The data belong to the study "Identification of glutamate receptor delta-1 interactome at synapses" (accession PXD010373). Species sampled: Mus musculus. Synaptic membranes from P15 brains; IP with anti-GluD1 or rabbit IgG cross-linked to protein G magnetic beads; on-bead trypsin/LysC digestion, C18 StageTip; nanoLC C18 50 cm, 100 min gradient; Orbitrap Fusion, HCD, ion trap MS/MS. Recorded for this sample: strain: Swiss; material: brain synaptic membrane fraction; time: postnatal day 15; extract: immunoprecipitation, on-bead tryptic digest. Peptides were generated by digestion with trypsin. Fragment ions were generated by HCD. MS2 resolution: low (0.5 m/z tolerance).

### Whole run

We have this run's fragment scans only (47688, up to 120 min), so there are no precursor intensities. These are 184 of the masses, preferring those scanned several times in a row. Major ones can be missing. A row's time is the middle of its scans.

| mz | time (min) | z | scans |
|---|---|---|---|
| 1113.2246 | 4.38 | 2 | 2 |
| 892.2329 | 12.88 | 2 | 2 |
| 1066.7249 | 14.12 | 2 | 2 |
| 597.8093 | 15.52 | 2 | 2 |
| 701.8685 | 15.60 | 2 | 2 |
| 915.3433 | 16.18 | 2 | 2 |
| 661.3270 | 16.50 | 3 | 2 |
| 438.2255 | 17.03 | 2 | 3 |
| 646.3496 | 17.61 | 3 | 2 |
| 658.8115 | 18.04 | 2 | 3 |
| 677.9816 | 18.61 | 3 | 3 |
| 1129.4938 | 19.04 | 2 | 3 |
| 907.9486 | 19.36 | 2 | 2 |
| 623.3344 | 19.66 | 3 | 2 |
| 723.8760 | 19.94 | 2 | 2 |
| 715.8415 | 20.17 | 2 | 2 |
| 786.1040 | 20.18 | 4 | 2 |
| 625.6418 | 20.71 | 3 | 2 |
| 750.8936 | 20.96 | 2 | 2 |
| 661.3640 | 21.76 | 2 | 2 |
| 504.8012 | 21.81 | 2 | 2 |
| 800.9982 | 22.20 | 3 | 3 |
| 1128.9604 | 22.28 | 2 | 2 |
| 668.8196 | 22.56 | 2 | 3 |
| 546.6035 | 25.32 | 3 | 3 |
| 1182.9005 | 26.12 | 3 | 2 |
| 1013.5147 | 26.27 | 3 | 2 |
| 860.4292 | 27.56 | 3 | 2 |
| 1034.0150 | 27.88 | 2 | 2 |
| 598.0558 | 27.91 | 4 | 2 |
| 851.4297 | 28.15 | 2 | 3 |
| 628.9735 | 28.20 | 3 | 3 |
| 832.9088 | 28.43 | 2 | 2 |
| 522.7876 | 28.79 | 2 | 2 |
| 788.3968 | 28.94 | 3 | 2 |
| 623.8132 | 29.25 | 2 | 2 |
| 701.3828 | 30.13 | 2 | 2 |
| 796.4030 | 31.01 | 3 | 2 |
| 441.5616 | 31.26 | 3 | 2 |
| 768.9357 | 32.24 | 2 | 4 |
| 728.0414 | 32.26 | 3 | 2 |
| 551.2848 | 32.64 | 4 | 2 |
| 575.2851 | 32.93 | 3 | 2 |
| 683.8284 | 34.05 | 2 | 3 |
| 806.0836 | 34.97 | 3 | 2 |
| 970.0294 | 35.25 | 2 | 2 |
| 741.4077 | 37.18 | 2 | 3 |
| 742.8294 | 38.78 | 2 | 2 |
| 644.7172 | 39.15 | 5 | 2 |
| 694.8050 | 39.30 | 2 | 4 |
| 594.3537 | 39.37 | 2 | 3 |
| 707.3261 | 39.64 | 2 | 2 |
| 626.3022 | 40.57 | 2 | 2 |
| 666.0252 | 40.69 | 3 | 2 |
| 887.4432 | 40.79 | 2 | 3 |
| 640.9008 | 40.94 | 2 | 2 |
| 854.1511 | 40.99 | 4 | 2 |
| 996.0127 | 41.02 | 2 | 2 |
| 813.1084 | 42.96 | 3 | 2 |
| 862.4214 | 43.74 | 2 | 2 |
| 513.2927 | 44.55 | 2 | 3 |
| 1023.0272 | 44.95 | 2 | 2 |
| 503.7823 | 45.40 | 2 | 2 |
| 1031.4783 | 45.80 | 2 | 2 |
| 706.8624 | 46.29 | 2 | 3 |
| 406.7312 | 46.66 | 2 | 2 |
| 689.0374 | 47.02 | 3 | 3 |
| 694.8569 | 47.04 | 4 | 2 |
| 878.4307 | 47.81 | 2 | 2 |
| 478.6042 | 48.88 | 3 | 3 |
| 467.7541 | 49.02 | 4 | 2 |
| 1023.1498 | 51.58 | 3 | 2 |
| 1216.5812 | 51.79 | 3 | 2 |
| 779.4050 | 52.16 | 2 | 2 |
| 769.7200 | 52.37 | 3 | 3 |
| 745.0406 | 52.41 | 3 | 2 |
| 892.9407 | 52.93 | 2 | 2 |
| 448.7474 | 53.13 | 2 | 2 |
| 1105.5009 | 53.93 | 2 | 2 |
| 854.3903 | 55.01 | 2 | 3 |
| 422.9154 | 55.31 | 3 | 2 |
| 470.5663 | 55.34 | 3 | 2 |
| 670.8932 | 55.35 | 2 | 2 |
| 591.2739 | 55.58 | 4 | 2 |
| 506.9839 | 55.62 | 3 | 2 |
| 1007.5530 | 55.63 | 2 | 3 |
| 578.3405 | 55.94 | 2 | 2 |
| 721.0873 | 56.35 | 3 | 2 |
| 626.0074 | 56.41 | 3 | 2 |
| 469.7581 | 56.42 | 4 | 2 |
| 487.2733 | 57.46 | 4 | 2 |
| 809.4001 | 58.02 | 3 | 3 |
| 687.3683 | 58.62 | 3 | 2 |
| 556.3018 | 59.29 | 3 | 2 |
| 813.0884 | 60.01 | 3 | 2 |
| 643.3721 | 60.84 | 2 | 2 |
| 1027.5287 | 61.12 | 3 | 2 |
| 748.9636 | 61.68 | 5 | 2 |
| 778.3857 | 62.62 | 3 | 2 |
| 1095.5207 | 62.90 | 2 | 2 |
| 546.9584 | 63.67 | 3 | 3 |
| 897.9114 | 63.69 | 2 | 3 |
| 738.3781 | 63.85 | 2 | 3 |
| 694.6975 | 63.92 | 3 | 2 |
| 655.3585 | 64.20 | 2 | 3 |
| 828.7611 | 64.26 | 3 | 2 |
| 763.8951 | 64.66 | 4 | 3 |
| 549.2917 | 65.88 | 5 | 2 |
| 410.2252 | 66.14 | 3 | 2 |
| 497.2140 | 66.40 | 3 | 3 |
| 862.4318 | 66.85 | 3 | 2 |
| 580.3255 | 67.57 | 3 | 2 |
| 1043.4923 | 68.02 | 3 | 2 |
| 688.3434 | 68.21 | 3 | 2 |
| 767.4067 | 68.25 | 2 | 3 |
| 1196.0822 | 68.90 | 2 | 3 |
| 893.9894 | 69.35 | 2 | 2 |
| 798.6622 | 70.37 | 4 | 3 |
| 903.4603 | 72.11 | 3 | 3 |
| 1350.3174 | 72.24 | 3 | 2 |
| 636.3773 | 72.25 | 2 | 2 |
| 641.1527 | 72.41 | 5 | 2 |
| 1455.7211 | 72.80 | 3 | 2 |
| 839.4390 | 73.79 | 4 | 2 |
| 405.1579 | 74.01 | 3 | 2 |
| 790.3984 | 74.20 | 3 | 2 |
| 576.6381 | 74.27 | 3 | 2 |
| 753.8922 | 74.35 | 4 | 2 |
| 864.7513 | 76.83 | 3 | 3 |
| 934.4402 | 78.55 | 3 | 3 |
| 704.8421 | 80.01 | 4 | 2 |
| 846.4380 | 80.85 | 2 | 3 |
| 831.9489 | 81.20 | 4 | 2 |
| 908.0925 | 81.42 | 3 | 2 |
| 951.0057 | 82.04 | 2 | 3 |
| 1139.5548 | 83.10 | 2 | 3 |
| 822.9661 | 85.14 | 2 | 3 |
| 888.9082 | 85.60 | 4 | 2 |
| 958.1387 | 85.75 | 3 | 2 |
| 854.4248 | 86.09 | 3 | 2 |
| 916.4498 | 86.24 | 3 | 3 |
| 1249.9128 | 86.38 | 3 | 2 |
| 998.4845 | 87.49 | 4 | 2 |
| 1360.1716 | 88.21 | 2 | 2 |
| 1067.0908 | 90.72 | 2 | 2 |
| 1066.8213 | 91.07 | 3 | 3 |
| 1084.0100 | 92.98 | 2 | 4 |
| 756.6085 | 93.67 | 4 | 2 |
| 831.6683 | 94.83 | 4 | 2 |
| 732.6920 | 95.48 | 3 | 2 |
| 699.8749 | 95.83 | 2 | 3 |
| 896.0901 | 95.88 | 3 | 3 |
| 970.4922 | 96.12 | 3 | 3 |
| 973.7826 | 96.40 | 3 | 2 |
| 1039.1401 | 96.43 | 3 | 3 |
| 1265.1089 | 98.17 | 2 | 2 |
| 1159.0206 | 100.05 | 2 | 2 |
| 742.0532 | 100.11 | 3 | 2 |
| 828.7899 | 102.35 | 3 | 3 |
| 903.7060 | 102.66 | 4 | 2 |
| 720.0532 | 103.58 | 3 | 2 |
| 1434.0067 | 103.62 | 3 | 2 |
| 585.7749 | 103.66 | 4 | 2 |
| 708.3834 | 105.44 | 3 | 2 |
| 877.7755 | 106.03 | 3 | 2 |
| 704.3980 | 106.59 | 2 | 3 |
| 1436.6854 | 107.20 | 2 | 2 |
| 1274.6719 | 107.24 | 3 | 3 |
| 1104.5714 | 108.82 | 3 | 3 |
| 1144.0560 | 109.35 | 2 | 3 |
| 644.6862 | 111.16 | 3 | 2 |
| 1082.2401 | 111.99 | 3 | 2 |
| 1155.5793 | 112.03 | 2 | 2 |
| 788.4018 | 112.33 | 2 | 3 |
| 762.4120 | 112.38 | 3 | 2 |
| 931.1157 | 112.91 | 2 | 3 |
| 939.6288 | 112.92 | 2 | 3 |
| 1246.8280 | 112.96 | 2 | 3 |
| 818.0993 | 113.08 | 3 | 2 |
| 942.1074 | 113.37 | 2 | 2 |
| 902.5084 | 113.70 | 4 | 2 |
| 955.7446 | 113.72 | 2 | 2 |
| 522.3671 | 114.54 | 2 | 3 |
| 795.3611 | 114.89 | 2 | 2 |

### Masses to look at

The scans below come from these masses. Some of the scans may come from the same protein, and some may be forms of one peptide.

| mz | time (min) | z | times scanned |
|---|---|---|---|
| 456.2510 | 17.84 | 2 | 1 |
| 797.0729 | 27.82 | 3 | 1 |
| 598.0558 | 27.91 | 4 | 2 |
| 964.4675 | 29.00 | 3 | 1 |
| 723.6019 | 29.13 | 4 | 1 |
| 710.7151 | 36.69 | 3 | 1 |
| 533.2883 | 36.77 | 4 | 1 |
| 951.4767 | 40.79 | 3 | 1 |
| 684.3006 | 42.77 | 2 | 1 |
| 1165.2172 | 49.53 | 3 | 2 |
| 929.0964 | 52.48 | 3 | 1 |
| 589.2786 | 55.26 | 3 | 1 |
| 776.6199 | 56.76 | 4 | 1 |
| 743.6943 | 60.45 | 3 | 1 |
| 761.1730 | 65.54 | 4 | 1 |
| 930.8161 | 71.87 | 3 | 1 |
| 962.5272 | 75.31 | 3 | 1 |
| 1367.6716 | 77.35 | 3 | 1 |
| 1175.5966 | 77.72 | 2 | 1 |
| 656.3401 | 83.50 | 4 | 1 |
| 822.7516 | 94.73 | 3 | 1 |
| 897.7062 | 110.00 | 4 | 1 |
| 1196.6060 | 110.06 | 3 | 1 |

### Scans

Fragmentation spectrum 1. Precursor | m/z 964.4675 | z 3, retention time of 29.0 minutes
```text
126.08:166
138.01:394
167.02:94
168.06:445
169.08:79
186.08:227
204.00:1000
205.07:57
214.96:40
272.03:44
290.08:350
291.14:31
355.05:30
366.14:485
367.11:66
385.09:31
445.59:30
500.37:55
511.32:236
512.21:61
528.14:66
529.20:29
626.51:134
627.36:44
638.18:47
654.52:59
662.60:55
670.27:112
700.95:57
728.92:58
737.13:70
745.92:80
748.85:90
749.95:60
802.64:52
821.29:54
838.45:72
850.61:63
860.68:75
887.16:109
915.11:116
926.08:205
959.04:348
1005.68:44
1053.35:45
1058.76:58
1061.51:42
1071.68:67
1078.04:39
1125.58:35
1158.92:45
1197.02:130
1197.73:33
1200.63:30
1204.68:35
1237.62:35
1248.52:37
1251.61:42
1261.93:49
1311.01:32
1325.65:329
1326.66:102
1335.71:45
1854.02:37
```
Peptide: DRVEHLRDTEPGPTGGGTVGSSGEEVPR [fairly high]
Fragment annotation:
b3++ or y3++: 186.08
b8++: 511.32
b10++: 626.51
b14++: 802.64
b16-H2O++: 850.61
y27+++: 926.08
y22++: 1071.68
b24++ or y24++: 1197.02
b10: 1251.61

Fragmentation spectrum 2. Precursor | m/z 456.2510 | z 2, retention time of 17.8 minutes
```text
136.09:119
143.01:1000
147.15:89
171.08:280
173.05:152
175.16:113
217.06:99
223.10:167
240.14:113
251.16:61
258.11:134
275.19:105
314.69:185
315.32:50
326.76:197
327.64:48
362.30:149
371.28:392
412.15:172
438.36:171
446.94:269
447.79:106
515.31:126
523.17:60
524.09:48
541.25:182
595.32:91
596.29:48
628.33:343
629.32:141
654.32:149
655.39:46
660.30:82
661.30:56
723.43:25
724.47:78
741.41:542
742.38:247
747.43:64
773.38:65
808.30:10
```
Peptide: GLSLEHQK [high]
Fragment annotation:
a2: 143.01
y1: 147.15
b2: 171.08
b3-H2O: 240.14
b3: 258.11
y2: 275.19
y6-H2O++: 362.30
b4 or y6++: 371.28
y3: 412.15
y4-H2O: 523.17
y4: 541.25
y5: 654.32
y5 iso1: 655.39
y6-H2O: 723.43
y6-NH3: 724.47
y6: 741.41
y6 iso1: 742.38
b7-H2O: 747.43

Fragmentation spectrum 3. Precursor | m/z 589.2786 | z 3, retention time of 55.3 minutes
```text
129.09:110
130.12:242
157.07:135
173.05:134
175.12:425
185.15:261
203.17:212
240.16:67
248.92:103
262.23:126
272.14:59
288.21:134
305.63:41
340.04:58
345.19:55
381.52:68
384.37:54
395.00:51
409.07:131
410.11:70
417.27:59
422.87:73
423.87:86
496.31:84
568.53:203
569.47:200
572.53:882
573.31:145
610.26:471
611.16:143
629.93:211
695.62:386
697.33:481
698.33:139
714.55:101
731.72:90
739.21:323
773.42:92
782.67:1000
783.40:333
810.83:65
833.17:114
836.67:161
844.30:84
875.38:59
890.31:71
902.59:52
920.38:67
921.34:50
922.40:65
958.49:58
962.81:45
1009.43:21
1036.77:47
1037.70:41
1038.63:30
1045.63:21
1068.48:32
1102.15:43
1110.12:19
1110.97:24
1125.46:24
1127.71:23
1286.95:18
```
Peptide: TTSSMDPNDMLREIR [high]
Fragment annotation:
y1-H2O: 157.07
y1: 175.12
b2-H2O: 185.15
b2: 203.17
a3: 262.23
b3-H2O: 272.14
y2: 288.21
y3: 417.27
y9++: 572.53
y10++: 629.93
y11++: 695.62
y12++: 739.21
y13-H2O++: 773.42
y13++: 782.67
y14++: 833.17

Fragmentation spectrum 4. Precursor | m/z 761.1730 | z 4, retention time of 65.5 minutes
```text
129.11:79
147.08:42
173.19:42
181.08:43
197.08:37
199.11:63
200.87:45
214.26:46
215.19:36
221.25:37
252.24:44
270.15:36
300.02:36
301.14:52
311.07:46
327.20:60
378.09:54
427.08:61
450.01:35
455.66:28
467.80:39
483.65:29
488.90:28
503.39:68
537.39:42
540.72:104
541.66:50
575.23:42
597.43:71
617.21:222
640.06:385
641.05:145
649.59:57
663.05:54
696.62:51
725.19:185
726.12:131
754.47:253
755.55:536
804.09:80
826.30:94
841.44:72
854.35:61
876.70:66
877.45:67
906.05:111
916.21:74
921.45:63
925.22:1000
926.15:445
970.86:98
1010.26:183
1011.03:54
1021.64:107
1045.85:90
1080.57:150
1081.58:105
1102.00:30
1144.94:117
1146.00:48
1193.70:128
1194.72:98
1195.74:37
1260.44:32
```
Peptide: RPASTAGLPTAGLPTAMGLPSGAPPGVATIRR [fairly high]
Fragment annotation:
a1: 129.11
b12++: 540.72
b13++: 597.43
y19+++: 617.21
y13++: 640.06
y15++ or y23-H2O+++: 725.19
b8: 754.47
y7-NH3: 755.55
y17++ or b18++: 826.30
y18++: 876.70
y19++: 925.22
y21++: 1010.26
y22++: 1045.85
b12: 1080.57
b12 iso1: 1081.58
y24++: 1144.94
b13: 1193.70
b13 iso1: 1194.72

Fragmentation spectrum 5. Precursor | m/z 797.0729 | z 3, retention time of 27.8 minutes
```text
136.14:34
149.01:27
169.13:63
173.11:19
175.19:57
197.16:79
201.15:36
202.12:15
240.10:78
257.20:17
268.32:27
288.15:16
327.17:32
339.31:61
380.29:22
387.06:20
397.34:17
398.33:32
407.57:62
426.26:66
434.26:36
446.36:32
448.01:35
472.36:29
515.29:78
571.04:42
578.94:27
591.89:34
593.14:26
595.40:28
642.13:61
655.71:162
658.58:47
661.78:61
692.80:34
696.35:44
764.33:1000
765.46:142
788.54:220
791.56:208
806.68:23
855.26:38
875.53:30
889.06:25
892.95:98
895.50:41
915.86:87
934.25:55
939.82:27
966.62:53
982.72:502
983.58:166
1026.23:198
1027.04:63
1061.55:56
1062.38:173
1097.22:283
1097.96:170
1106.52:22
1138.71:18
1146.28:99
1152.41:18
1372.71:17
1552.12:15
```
Peptide: VPAASPSAHSISASTPDRTHFPR [fairly high]
Fragment annotation:
a2: 169.13
y1: 175.19
b2: 197.16
a3: 240.10
b3: 268.32
b4: 339.31
b5: 426.26
y18+++: 655.71
y22+++: 764.33
p-H2O+++: 791.56
y15++: 855.26
y17++: 934.25
y18++: 982.72
y19++: 1026.23
y20++: 1061.55
y21++: 1097.22

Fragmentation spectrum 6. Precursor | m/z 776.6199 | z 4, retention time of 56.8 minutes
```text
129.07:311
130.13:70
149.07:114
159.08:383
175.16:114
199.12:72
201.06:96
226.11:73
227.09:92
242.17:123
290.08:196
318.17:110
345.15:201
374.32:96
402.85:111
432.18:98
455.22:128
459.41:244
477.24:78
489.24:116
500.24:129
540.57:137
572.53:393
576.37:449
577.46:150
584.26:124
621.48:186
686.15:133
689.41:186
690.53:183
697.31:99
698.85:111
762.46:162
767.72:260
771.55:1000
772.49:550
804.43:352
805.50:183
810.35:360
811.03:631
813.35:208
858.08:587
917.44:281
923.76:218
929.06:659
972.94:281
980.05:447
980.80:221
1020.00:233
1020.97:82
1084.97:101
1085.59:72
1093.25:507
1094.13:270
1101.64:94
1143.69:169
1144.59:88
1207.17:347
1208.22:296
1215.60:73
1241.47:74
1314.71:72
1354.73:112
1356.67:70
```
Peptide: WMNVGHEEEELKPYSEPELDLSDAKR picked at isotope +2 [high]
Fragment annotation:
immonium W: 159.08
y1: 175.16
a2: 290.08
b2: 318.17
y6++: 345.15
y3: 374.32
y7++: 402.85
b3: 432.18
y8++: 459.41
y4: 489.24
y10++: 572.53
y5: 576.37
y5 iso1: 577.46
b10++: 621.48
b17+++: 686.15
y6: 689.41
a6: 697.31
p-H2O++++: 771.55
y7: 804.43
y7 iso1: 805.50
y14++: 810.35
y22+++: 858.08
y8: 917.44
y24+++: 929.06
b16++: 980.05
b18++: 1093.25
y10: 1143.69
y10 iso1: 1144.59
b20++: 1207.17
b10: 1241.47
b11: 1354.73

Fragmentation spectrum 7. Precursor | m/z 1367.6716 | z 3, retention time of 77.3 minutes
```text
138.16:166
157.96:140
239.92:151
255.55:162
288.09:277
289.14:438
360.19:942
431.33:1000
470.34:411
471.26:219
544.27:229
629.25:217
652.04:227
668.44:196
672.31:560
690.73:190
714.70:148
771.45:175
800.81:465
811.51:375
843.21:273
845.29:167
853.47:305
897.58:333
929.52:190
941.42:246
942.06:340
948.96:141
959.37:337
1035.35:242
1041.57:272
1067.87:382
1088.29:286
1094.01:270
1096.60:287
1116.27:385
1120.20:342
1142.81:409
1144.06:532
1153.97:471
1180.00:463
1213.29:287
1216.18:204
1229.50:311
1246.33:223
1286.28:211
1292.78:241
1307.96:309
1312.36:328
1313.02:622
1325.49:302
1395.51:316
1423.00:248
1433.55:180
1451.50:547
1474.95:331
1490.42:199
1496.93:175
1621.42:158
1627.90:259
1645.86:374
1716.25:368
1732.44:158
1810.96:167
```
Peptide: RLSLPNTAWGSQSPEVASYGGGAAVGLATEDEEQQLAANR [fairly high]
Fragment annotation:
y2: 289.14
y3: 360.19
y4: 431.33
b4: 470.34
y5: 544.27
y11++: 652.04
y6: 672.31
b8: 853.47
y8: 929.52
b18++: 941.42
y9-NH3: 1041.57
b10: 1096.60
b23++: 1144.06
y23++: 1153.97
b24++: 1180.00
b25++: 1229.50
y28++: 1395.51
y13: 1474.95
y15-NH3: 1627.90

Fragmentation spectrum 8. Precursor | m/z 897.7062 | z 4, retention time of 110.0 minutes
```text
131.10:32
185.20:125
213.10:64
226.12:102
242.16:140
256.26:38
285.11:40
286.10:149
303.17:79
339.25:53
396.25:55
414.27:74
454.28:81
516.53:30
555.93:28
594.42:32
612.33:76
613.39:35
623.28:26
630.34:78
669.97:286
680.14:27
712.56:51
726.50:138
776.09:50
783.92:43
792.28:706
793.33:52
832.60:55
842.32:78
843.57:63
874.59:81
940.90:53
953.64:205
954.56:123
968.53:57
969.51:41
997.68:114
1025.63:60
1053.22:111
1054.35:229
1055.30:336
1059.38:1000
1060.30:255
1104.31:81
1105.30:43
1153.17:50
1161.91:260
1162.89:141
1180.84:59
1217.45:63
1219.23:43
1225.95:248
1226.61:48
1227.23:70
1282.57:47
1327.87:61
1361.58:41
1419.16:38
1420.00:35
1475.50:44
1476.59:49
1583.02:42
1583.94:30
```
Peptide: GDLQPQLDSALQDVNDMYLLLEETEKQAVRR [high]
Fragment annotation:
b3: 286.10
b4-H2O: 396.25
b4: 414.27
y5-NH3: 612.33
y5-NH3 iso1: 613.39
y14++: 874.59
y16++: 997.68
b10: 1025.63
y27-H2O+++ or y27-NH3+++: 1053.22
y17++: 1054.35
b19++: 1059.38
y18++: 1104.31
y19++: 1161.91
y20++: 1225.95
y25++: 1475.50

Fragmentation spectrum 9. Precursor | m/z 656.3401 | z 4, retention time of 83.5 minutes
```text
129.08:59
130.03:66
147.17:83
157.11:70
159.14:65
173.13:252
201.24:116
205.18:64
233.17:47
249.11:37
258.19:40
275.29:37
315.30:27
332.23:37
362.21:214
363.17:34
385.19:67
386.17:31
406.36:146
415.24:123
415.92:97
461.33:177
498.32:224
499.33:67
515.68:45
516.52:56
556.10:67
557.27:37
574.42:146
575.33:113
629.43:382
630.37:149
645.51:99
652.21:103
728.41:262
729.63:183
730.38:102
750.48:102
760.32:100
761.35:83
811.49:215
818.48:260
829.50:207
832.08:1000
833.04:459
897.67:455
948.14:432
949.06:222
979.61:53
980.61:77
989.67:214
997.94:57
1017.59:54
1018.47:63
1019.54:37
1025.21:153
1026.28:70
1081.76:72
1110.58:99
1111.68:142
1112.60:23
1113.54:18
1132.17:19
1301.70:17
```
Peptide: RIDIMVTMGFARDEINDALVSQK [high]
Fragment annotation:
y1-NH3: 130.03
y1: 147.17
y2-NH3: 258.19
y2: 275.29
b5++: 315.30
y3: 362.21
y3 iso1: 363.17
b3: 385.19
b7++: 415.24
y4: 461.33
b4: 498.32
b4 iso1: 499.33
y5: 574.42
b5: 629.43
b5 iso1: 630.37
y6: 645.51
p-H2O++++: 652.21
b6: 728.41
y7: 760.32
b7-H2O: 811.49
b14++: 818.48
b7: 829.50
y15++: 832.08
y16++: 897.67
y17++: 948.14
b17-H2O++: 980.61
b17++: 989.67
b9: 1017.59
b18++: 1025.21
b19++: 1081.76
y20-H2O++: 1110.58

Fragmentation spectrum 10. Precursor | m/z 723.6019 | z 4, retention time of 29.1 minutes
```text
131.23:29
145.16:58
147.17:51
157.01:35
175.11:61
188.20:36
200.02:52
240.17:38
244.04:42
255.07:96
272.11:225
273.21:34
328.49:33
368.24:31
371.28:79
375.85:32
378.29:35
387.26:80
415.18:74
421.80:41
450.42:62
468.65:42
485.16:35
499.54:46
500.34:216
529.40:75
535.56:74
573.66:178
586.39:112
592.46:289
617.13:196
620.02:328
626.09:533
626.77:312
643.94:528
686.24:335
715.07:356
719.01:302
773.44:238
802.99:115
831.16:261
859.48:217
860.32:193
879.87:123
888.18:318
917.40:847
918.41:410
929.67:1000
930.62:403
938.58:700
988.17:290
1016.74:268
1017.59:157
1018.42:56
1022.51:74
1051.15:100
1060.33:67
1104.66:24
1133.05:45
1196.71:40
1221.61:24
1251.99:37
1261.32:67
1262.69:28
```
Peptide: DRVEHLRDTEPGPTGGGTVGSSGEEVPR [high]
Fragment annotation:
y1-H2O: 157.01
y1: 175.11
a2: 244.04
b2-NH3 or y2-NH3: 255.07
y2 or b2: 272.11
b6++: 375.85
y7++: 387.26
y4 or b4: 500.34
b16+++: 573.66
b17+++: 592.46
b10++: 626.77
y6: 686.24
y22+++: 715.07
p-H2O++++: 719.01
y7: 773.44
b15++: 831.16
b16++: 859.48
b17++: 888.18
y9: 917.40
y9 iso1: 918.41
b18-H2O++: 929.67
b18++: 938.58
b19++: 988.17
b20++: 1016.74
b21-H2O++: 1051.15
b21++: 1060.33
b9-H2O: 1104.66

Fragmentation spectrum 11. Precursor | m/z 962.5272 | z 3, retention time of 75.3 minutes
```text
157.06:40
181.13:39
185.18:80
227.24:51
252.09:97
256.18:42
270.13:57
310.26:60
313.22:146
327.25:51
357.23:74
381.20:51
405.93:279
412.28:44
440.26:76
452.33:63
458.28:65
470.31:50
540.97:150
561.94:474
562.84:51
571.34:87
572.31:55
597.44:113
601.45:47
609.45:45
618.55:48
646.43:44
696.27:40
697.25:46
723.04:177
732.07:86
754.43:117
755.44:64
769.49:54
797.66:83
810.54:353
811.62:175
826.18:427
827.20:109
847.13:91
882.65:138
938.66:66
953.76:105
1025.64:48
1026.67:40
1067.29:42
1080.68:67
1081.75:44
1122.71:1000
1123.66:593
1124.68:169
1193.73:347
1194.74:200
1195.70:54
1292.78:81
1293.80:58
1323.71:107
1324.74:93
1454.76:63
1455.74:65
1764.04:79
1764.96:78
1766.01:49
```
Against scan 4, this peptide measures about 156.10 Da lighter. Shared peaks include that scan's b8, b12, b12++, b13 and b13++. Moved by the same mass, divided by the ion's charge: scan 4's y13++ to 561.94 (y12++ here), y19++ to 847.13 (y18++ here).
Peptide: RPASTAGLPTAGLPTAMGLPSGAPPGVATIR [fairly high]
Fragment annotation:
y7++: 357.23
y8++: 405.93
b4: 412.28
b12++: 540.97
y12++: 561.94
b13++: 597.44
y13++: 618.55
b16-H2O++: 723.04
b16++: 732.07
b8: 754.43
b8 iso1: 755.44
b17++: 797.66
y8: 810.54
y8 iso1: 811.62
b18++: 826.18
y18++: 847.13
b19++: 882.65
y10: 938.66
y11: 1025.64
b12: 1080.68
b12 iso1: 1081.75
y12: 1122.71
y12 iso1: 1123.66
b13: 1193.73
b13 iso1: 1194.74
y14: 1292.78
y14 iso1: 1293.80
b19: 1764.04
b19 iso1: 1764.96

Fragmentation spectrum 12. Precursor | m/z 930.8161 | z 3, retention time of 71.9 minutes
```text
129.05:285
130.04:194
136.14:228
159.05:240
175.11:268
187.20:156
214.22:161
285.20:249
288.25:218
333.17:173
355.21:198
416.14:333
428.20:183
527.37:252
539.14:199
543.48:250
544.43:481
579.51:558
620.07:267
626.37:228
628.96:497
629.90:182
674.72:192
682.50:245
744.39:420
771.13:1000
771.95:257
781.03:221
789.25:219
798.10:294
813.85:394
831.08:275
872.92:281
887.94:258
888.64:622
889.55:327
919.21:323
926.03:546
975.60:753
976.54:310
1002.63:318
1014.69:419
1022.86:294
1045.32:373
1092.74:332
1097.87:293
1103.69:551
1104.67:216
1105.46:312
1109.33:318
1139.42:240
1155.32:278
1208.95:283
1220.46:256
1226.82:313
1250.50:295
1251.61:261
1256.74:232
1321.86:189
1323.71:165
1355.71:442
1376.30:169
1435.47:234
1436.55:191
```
Peptide: GLNRIQTQMDVVNAFQSGSSIQGALR [high]
Fragment annotation:
y1: 175.11
b3: 285.20
y2: 288.25
y4: 416.14
y5-NH3: 527.37
y5: 544.43
b10++: 579.51
b11++: 628.96
b6: 682.50
y7: 744.39
b14++: 771.13
y9: 888.64
y9 iso1: 889.55
y10: 975.60
y10 iso1: 976.54
y11: 1103.69
y11 iso1: 1104.67
y12: 1250.50
y12 iso1: 1251.61
b11: 1256.74
y13: 1321.86
b12: 1355.71

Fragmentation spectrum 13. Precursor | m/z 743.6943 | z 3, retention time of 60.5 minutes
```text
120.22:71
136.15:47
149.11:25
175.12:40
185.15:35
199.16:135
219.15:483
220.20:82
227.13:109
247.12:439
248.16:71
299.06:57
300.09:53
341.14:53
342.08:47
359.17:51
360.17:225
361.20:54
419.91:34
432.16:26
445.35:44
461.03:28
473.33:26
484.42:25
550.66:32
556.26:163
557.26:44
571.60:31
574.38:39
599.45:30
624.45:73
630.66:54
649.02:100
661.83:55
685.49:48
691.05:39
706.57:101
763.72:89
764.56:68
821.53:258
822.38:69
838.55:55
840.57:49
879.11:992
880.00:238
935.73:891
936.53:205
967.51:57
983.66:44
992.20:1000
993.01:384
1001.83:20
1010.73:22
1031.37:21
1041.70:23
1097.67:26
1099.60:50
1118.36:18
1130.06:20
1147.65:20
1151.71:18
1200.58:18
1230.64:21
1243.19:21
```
Peptide: FVLLDDDDAEEEGPKPGLGGR [high]
Fragment annotation:
y1: 175.12
a2: 219.15
b2: 247.12
b3: 360.17
b3 iso1: 361.20
y9++: 419.91
b4: 473.33
y10++: 484.42
y6: 556.26
y6 iso1: 557.26
y13++: 649.02
y14++: 706.57
y15++: 763.72
y16++: 821.53
y9: 838.55
y17++: 879.11
y18++: 935.73
y10: 967.51
y19++: 992.20
y20++: 1041.70

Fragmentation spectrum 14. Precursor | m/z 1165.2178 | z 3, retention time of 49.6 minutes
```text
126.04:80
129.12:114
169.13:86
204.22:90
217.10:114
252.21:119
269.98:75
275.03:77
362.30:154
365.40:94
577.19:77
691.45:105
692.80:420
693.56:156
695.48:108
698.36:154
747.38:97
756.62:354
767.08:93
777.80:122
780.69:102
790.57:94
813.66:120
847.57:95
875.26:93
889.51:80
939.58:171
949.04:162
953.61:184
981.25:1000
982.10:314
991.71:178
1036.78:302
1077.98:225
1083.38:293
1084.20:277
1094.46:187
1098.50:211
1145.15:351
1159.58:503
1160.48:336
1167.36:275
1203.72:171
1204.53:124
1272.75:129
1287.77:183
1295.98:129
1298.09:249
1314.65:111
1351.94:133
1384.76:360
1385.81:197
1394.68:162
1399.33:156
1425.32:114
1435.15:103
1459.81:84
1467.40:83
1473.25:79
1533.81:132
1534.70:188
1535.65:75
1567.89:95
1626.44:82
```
Peptide: LSSVSSHDSGFVSQDPTYSKPPSPMPSDITSQK [fairly high]
Fragment annotation:
y1-H2O: 129.12
y2: 275.03
y3: 362.30
y6: 691.45
y19+++ or y13++: 692.80
b7: 698.36
b8: 813.66
y18++: 981.25
b19++: 991.71
y29+++: 1036.78
p-H2O+++: 1159.58
b12: 1203.72
b12 iso1: 1204.53
b13-H2O: 1272.75
y12: 1287.77
y24++: 1298.09
y13: 1384.76
y13 iso1: 1385.81
b28++: 1459.81
y27++: 1467.40
b15: 1533.81

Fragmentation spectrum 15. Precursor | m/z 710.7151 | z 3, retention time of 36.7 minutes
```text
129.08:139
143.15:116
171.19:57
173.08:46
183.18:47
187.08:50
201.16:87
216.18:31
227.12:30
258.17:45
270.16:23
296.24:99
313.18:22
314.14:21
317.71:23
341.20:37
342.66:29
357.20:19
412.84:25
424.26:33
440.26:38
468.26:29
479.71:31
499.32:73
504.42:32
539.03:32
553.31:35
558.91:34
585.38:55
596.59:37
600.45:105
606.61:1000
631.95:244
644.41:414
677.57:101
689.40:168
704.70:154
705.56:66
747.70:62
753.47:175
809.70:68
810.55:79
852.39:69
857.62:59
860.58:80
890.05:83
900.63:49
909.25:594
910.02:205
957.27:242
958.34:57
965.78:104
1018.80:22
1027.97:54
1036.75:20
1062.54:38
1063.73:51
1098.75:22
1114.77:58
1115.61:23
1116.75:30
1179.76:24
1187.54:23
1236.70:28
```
Peptide: VTLPTIKDGSEAYRPGAAQR [fairly high]
Fragment annotation:
a2: 173.08
b2-H2O: 183.18
b2: 201.16
b3-H2O: 296.24
y3-NH3: 357.20
y17-H2O+++: 600.45
y17+++ or b12++: 606.61
y12++: 631.95
y18+++: 644.41
y13++: 689.40
p-H2O+++: 704.70
b7 or y14++: 753.47
y16++: 860.58
y17++: 909.25
y18++: 965.78

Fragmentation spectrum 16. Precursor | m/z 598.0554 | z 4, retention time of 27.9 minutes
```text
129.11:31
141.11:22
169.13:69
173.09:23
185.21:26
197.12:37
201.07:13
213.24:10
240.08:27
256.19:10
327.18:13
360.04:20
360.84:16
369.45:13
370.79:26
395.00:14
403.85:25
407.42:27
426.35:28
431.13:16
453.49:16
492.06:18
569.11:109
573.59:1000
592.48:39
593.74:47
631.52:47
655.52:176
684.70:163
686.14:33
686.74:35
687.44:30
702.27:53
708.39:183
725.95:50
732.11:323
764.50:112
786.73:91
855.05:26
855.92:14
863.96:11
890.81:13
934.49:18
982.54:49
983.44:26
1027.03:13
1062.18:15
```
Same neutral mass as scan 5, at another charge and at about the same time. The peaks in common include that scan's b2, b5, y15++, y18++, y18+++ and y22+++.
Peptide: VPAASPSAHSISASTPDRTHFPR [high]
Fragment annotation:
a2: 169.13
b2: 197.12
a3: 240.08
y6++: 407.42
b5: 426.35
p-H2O++++: 593.74
y18+++: 655.52
y19+++: 684.70
y12++: 686.74
y20+++: 708.39
y22+++: 764.50
y14++: 786.73
y15++: 855.05
y18++: 982.54

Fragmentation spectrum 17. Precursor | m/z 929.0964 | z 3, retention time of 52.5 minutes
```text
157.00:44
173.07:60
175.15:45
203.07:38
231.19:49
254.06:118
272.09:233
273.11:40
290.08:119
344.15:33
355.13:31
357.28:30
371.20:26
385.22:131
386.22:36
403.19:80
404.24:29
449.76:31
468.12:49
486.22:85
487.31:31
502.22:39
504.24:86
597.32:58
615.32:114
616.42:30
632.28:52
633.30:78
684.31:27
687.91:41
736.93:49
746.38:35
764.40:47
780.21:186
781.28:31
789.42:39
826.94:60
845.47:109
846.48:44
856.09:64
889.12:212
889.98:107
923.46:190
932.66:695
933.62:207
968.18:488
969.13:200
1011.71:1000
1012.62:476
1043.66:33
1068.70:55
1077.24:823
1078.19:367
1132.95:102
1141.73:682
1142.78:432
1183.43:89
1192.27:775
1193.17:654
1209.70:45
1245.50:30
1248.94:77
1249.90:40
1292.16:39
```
Peptide: DSSLTEMSASSMSSAGSTVASAGPSARPR [high]
Fragment annotation:
y1-H2O: 157.00
b2: 203.07
y2-H2O: 254.06
y2: 272.09
b3: 290.08
b4-H2O: 385.22
b4-H2O iso1: 386.22
b4: 403.19
b4 iso1: 404.24
y9++: 449.76
b5-H2O: 486.22
b5-H2O iso1: 487.31
b5: 504.24
b6-H2O: 615.32
b6-H2O iso1: 616.42
b6: 633.30
b7-H2O: 746.38
b7: 764.40
y17++: 780.21
y18++: 845.47
y19++: 889.12
y20++: 932.66
y21++: 968.18
y22++: 1011.71
y23++: 1077.24
y24-NH3++ or y24-H2O++: 1132.95
y24++: 1141.73
y25-H2O++ or y25-NH3++: 1183.43
y25++: 1192.27
y27++: 1292.16

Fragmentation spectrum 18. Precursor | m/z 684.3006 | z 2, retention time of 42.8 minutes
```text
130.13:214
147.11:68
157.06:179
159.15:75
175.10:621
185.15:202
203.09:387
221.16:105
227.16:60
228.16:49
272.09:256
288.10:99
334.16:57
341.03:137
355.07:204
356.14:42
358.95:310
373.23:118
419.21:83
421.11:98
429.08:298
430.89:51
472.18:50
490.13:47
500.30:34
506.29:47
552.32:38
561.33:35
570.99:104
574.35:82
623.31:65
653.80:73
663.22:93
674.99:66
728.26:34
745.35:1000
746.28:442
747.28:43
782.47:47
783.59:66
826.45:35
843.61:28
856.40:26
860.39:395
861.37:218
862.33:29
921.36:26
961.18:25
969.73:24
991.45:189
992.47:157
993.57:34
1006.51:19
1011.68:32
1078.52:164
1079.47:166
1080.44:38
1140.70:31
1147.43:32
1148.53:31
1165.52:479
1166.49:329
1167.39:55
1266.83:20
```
Against scan 3, the neutral mass is about 398.23 Da lighter. The peaks in common include that scan's b2 and y2. Shifted by that mass, divided by the ion's charge: that scan's y9++ to 373.23 (y6++ here), y10++ to 430.89 (y7++ here).
Peptide: TTSSMDPNDMLR [high]
Fragment annotation:
y1-H2O: 157.06
y1 or a2: 175.10
b2-H2O: 185.15
b2: 203.09
b3-H2O: 272.09
y2: 288.10
y6++: 373.23
y3: 419.21
y7++: 430.89
b5-H2O: 490.13
y10-H2O++: 574.35
b6: 623.31
y6-NH3: 728.26
y6: 745.35
y6 iso1: 746.28
y7: 860.39
y7 iso1: 861.37
a9: 921.36
y8: 991.45
y9: 1078.52
y10-H2O: 1147.43
y10: 1165.52
y10 iso1: 1166.49

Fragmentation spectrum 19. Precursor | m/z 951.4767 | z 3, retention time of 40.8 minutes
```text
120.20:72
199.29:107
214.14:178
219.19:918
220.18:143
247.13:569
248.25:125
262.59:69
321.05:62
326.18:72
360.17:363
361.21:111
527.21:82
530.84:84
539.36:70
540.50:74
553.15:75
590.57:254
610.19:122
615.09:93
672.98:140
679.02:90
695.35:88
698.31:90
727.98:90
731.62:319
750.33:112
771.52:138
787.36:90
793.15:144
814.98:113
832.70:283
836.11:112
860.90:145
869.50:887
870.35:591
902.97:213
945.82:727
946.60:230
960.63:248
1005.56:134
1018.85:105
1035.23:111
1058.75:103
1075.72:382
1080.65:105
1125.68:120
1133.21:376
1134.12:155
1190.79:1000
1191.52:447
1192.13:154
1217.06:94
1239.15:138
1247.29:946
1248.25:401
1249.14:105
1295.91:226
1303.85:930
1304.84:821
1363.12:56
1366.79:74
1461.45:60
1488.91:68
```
Relative to scan 13, this peptide measures about 623.35 Da heavier. Recurring here: scan 13's b2 and b3. Shifted by that mass, divided by the ion's charge: scan 13's y9++ to 731.62 (y16++ here), y13++ to 960.63 (y20++ here), y15++ to 1075.72 (y22++ here), y16++ to 1133.21 (y23++ here), y17++ to 1190.79 (y24++ here).
Peptide: FVLLDDDDAEEEGPKPGLGGRRPGGAGK [fairly high]
Fragment annotation:
a2: 219.19
b2: 247.13
b3: 360.17
b3 iso1: 361.21
y13++: 590.57
y21+++: 679.02
y16++: 731.62
y18++: 860.90
y26+++: 869.50
p-H2O+++: 945.82
y20++: 960.63
b20-H2O++: 1018.85
y22++: 1075.72
y23++: 1133.21
y24++: 1190.79
y25++: 1247.29
y26++: 1303.85

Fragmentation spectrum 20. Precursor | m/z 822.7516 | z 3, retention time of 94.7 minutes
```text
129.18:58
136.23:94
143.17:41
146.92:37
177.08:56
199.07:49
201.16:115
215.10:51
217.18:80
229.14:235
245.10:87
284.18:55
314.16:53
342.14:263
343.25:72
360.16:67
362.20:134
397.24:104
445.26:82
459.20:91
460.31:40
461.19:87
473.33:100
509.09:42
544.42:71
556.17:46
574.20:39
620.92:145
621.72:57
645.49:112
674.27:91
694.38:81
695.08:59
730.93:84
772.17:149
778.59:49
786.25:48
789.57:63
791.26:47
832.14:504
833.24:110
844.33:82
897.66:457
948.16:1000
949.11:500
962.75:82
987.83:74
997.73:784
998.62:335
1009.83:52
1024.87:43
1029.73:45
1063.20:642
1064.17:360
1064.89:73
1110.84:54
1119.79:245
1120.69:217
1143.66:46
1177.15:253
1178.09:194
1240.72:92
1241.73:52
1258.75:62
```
Against scan 9, this peptide measures about 156.10 Da lighter. Shared peaks include that scan's y3, y4, y5, y6, y15++, y16++ and y17++. Shifted by that mass: that scan's b3 to 229.14 (b2 here), b4 to 342.14 (b3 here), b5 to 473.33 (b4 here).
Peptide: IDIMVTMGFARDEINDALVSQK [high]
Fragment annotation:
a2: 201.16
b2: 229.14
a3: 314.16
b3: 342.14
y3: 362.20
a4: 445.26
y4: 461.19
b4: 473.33
a5: 544.42
y5: 574.20
y6: 645.49
y12++: 694.38
y15++: 832.14
y16++: 897.66
y17++: 948.16
y18++: 997.73
y19++: 1063.20
y20++: 1119.79
y21++: 1177.15

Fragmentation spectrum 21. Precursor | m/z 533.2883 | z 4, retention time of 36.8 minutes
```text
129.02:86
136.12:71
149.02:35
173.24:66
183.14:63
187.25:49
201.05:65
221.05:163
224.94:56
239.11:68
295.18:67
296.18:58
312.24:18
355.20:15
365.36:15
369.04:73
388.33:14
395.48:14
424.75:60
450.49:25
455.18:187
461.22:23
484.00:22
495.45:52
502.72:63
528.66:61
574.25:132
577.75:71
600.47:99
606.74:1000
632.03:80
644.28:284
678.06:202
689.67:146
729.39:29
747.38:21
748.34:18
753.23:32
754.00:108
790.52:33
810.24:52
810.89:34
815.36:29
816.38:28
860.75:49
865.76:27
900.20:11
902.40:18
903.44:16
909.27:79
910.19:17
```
The same neutral mass as scan 15, in a different charge state and at about the same time. Shared peaks include scan 15's b2, y12++, y13++ and y18+++.
Peptide: VTLPTIKDGSEAYRPGAAQR [high]
Fragment annotation:
immonium Y: 136.12
a2: 173.24
b2-H2O: 183.14
b2: 201.05
y16+++: 574.25
y17-H2O+++: 600.47
b12++: 606.74
y12++: 632.03
y18+++: 644.28
y19+++: 678.06
y13++: 689.67

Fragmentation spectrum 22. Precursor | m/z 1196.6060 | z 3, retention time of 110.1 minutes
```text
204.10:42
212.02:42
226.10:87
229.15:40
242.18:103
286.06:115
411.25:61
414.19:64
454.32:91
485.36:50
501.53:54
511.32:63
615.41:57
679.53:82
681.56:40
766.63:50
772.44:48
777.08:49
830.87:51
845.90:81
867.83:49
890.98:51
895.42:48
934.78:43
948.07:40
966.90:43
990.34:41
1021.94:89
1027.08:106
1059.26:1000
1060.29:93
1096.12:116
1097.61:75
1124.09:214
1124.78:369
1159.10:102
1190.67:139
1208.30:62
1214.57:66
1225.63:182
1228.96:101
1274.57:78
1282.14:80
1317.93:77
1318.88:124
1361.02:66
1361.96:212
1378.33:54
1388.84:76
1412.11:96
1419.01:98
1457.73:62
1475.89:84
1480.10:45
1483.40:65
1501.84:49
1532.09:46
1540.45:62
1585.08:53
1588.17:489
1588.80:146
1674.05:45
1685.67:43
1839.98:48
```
The same neutral mass as scan 8, in a different charge state and at about the same time. Shared peaks include that scan's b3, b4 and y20++.
Peptide: GDLQPQLDSALQDVNDMYLLLEETEKQAVRR [fairly high]
Fragment annotation:
b3: 286.06
b4: 414.19
y4: 501.53
b5: 511.32
b19++ or y27+++: 1059.26
p-H2O+++: 1190.67
y20++: 1225.63
y21++: 1282.14
y22++: 1317.93
y24++: 1419.01
b26++: 1480.10
y13: 1585.08
y27++: 1588.17

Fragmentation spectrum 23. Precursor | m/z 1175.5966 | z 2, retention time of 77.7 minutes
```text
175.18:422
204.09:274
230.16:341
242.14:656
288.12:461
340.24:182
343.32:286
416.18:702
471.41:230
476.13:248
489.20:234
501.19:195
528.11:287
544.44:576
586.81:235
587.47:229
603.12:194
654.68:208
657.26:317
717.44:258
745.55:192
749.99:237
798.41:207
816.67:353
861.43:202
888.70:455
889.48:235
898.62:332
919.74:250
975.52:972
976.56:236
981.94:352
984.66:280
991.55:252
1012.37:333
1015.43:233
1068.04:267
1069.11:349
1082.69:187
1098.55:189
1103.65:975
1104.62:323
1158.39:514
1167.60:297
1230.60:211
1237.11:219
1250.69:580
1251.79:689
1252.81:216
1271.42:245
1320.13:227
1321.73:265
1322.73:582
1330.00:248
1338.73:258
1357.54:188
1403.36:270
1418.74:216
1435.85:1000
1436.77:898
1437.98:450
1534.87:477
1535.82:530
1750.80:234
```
Relative to scan 12, this peptide measures about 440.25 Da lighter. Recurring here: scan 12's y2, y4, y5, y9, y10, y11, y12 and y13. Moved by the same mass: scan 12's b6 to 242.14 (b2 here), b11 to 816.67 (b7 here).
Peptide: IQTQMDVVNAFQSGSSIQGALR [high]
Fragment annotation:
y1: 175.18
b2: 242.14
y2: 288.12
b3: 343.32
y4: 416.18
b4: 471.41
y5: 544.44
y6: 657.26
b6: 717.44
b7-H2O: 798.41
b7: 816.67
y9: 888.70
b8-NH3: 898.62
y10: 975.52
y10 iso1: 976.56
b10-H2O: 1082.69
y11: 1103.65
y11 iso1: 1104.62
b11-NH3: 1230.60
y12: 1250.69
y13: 1321.73
y14-NH3: 1418.74
y14: 1435.85
y14 iso1: 1436.77
y15: 1534.87
y15 iso1: 1535.82

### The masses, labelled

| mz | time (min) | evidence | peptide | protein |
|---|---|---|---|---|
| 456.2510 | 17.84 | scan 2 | GLSLEHQK | Mtss2 |
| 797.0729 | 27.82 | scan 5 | VPAASPSAHSISASTPDRTHFPR | a variant or close relative of Mark1 |
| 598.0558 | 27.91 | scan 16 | VPAASPSAHSISASTPDRTHFPR | a variant or close relative of Mark1 |
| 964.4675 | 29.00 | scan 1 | DRVEHLRDTEPGPTGGGTVGSSGEEVPR | Mtss2 |
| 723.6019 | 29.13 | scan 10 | DRVEHLRDTEPGPTGGGTVGSSGEEVPR | Mtss2 |
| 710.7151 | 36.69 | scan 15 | VTLPTIKDGSEAYRPGAAQR | Mark1 |
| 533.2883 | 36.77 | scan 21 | VTLPTIKDGSEAYRPGAAQR | Mark1 |
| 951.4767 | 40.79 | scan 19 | FVLLDDDDAEEEGPKPGLGGRRPGGAGK | Tcf25 |
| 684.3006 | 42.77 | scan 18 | TTSSMDPNDMLR | Mark1 |
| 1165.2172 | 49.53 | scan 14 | LSSVSSHDSGFVSQDPTYSKPPSPMPSDITSQK | Mtss2 |
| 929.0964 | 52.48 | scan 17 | DSSLTEMSASSMSSAGSTVASAGPSARPR | Mark1 |
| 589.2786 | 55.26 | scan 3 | TTSSMDPNDMLREIR | Mark1 |
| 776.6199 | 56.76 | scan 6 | WMNVGHEEEELKPYSEPELDLSDAKR picked at isotope +2 | Mark1 |
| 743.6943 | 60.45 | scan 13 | FVLLDDDDAEEEGPKPGLGGR | Tcf25 |
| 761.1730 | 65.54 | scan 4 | RPASTAGLPTAGLPTAMGLPSGAPPGVATIRR | Mtss2 |
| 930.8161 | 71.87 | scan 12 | GLNRIQTQMDVVNAFQSGSSIQGALR | Atp2b1 |
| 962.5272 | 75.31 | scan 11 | RPASTAGLPTAGLPTAMGLPSGAPPGVATIR | Mtss2 |
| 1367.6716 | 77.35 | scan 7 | RLSLPNTAWGSQSPEVASYGGGAAVGLATEDEEQQLAANR | Mtss2 |
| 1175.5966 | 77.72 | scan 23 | IQTQMDVVNAFQSGSSIQGALR | Atp2b1 |
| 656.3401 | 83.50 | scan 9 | RIDIMVTMGFARDEINDALVSQK | Mark1 |
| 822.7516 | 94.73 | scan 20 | IDIMVTMGFARDEINDALVSQK | Mark1 |
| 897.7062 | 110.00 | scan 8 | GDLQPQLDSALQDVNDMYLLLEETEKQAVRR | Mtss2 |
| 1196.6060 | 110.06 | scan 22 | GDLQPQLDSALQDVNDMYLLLEETEKQAVRR | Mtss2 |

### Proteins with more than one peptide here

- Scans 1, 2, 4, 7, 8, 10, 11, 14 and 22: 7 peptides of Protein MTSS 2 (Mtss2, Q6P9S0). These scans cover residues 155-185, 283-315, 360-387, 417-424, 498-529 and 600-639 of its 715 residues.
- Scans 3, 5, 6, 9, 15, 16, 17, 18, 20 and 21: 8 peptides of Serine/threonine-protein kinase MARK1 (Mark1, Q8VHJ5) or of its close relatives.
- Scans 12 and 23: 2 peptides of ATPase, Ca++ transporting, plasma membrane 1 (Atp2b1, A0A1W2P772). These scans cover residues 178-203 of its 317 residues.
- Scans 13 and 19: 2 peptides of Ribosome quality control complex subunit TCF25 (Tcf25, Q8R3L2). These scans cover residues 26-53 of its 676 residues.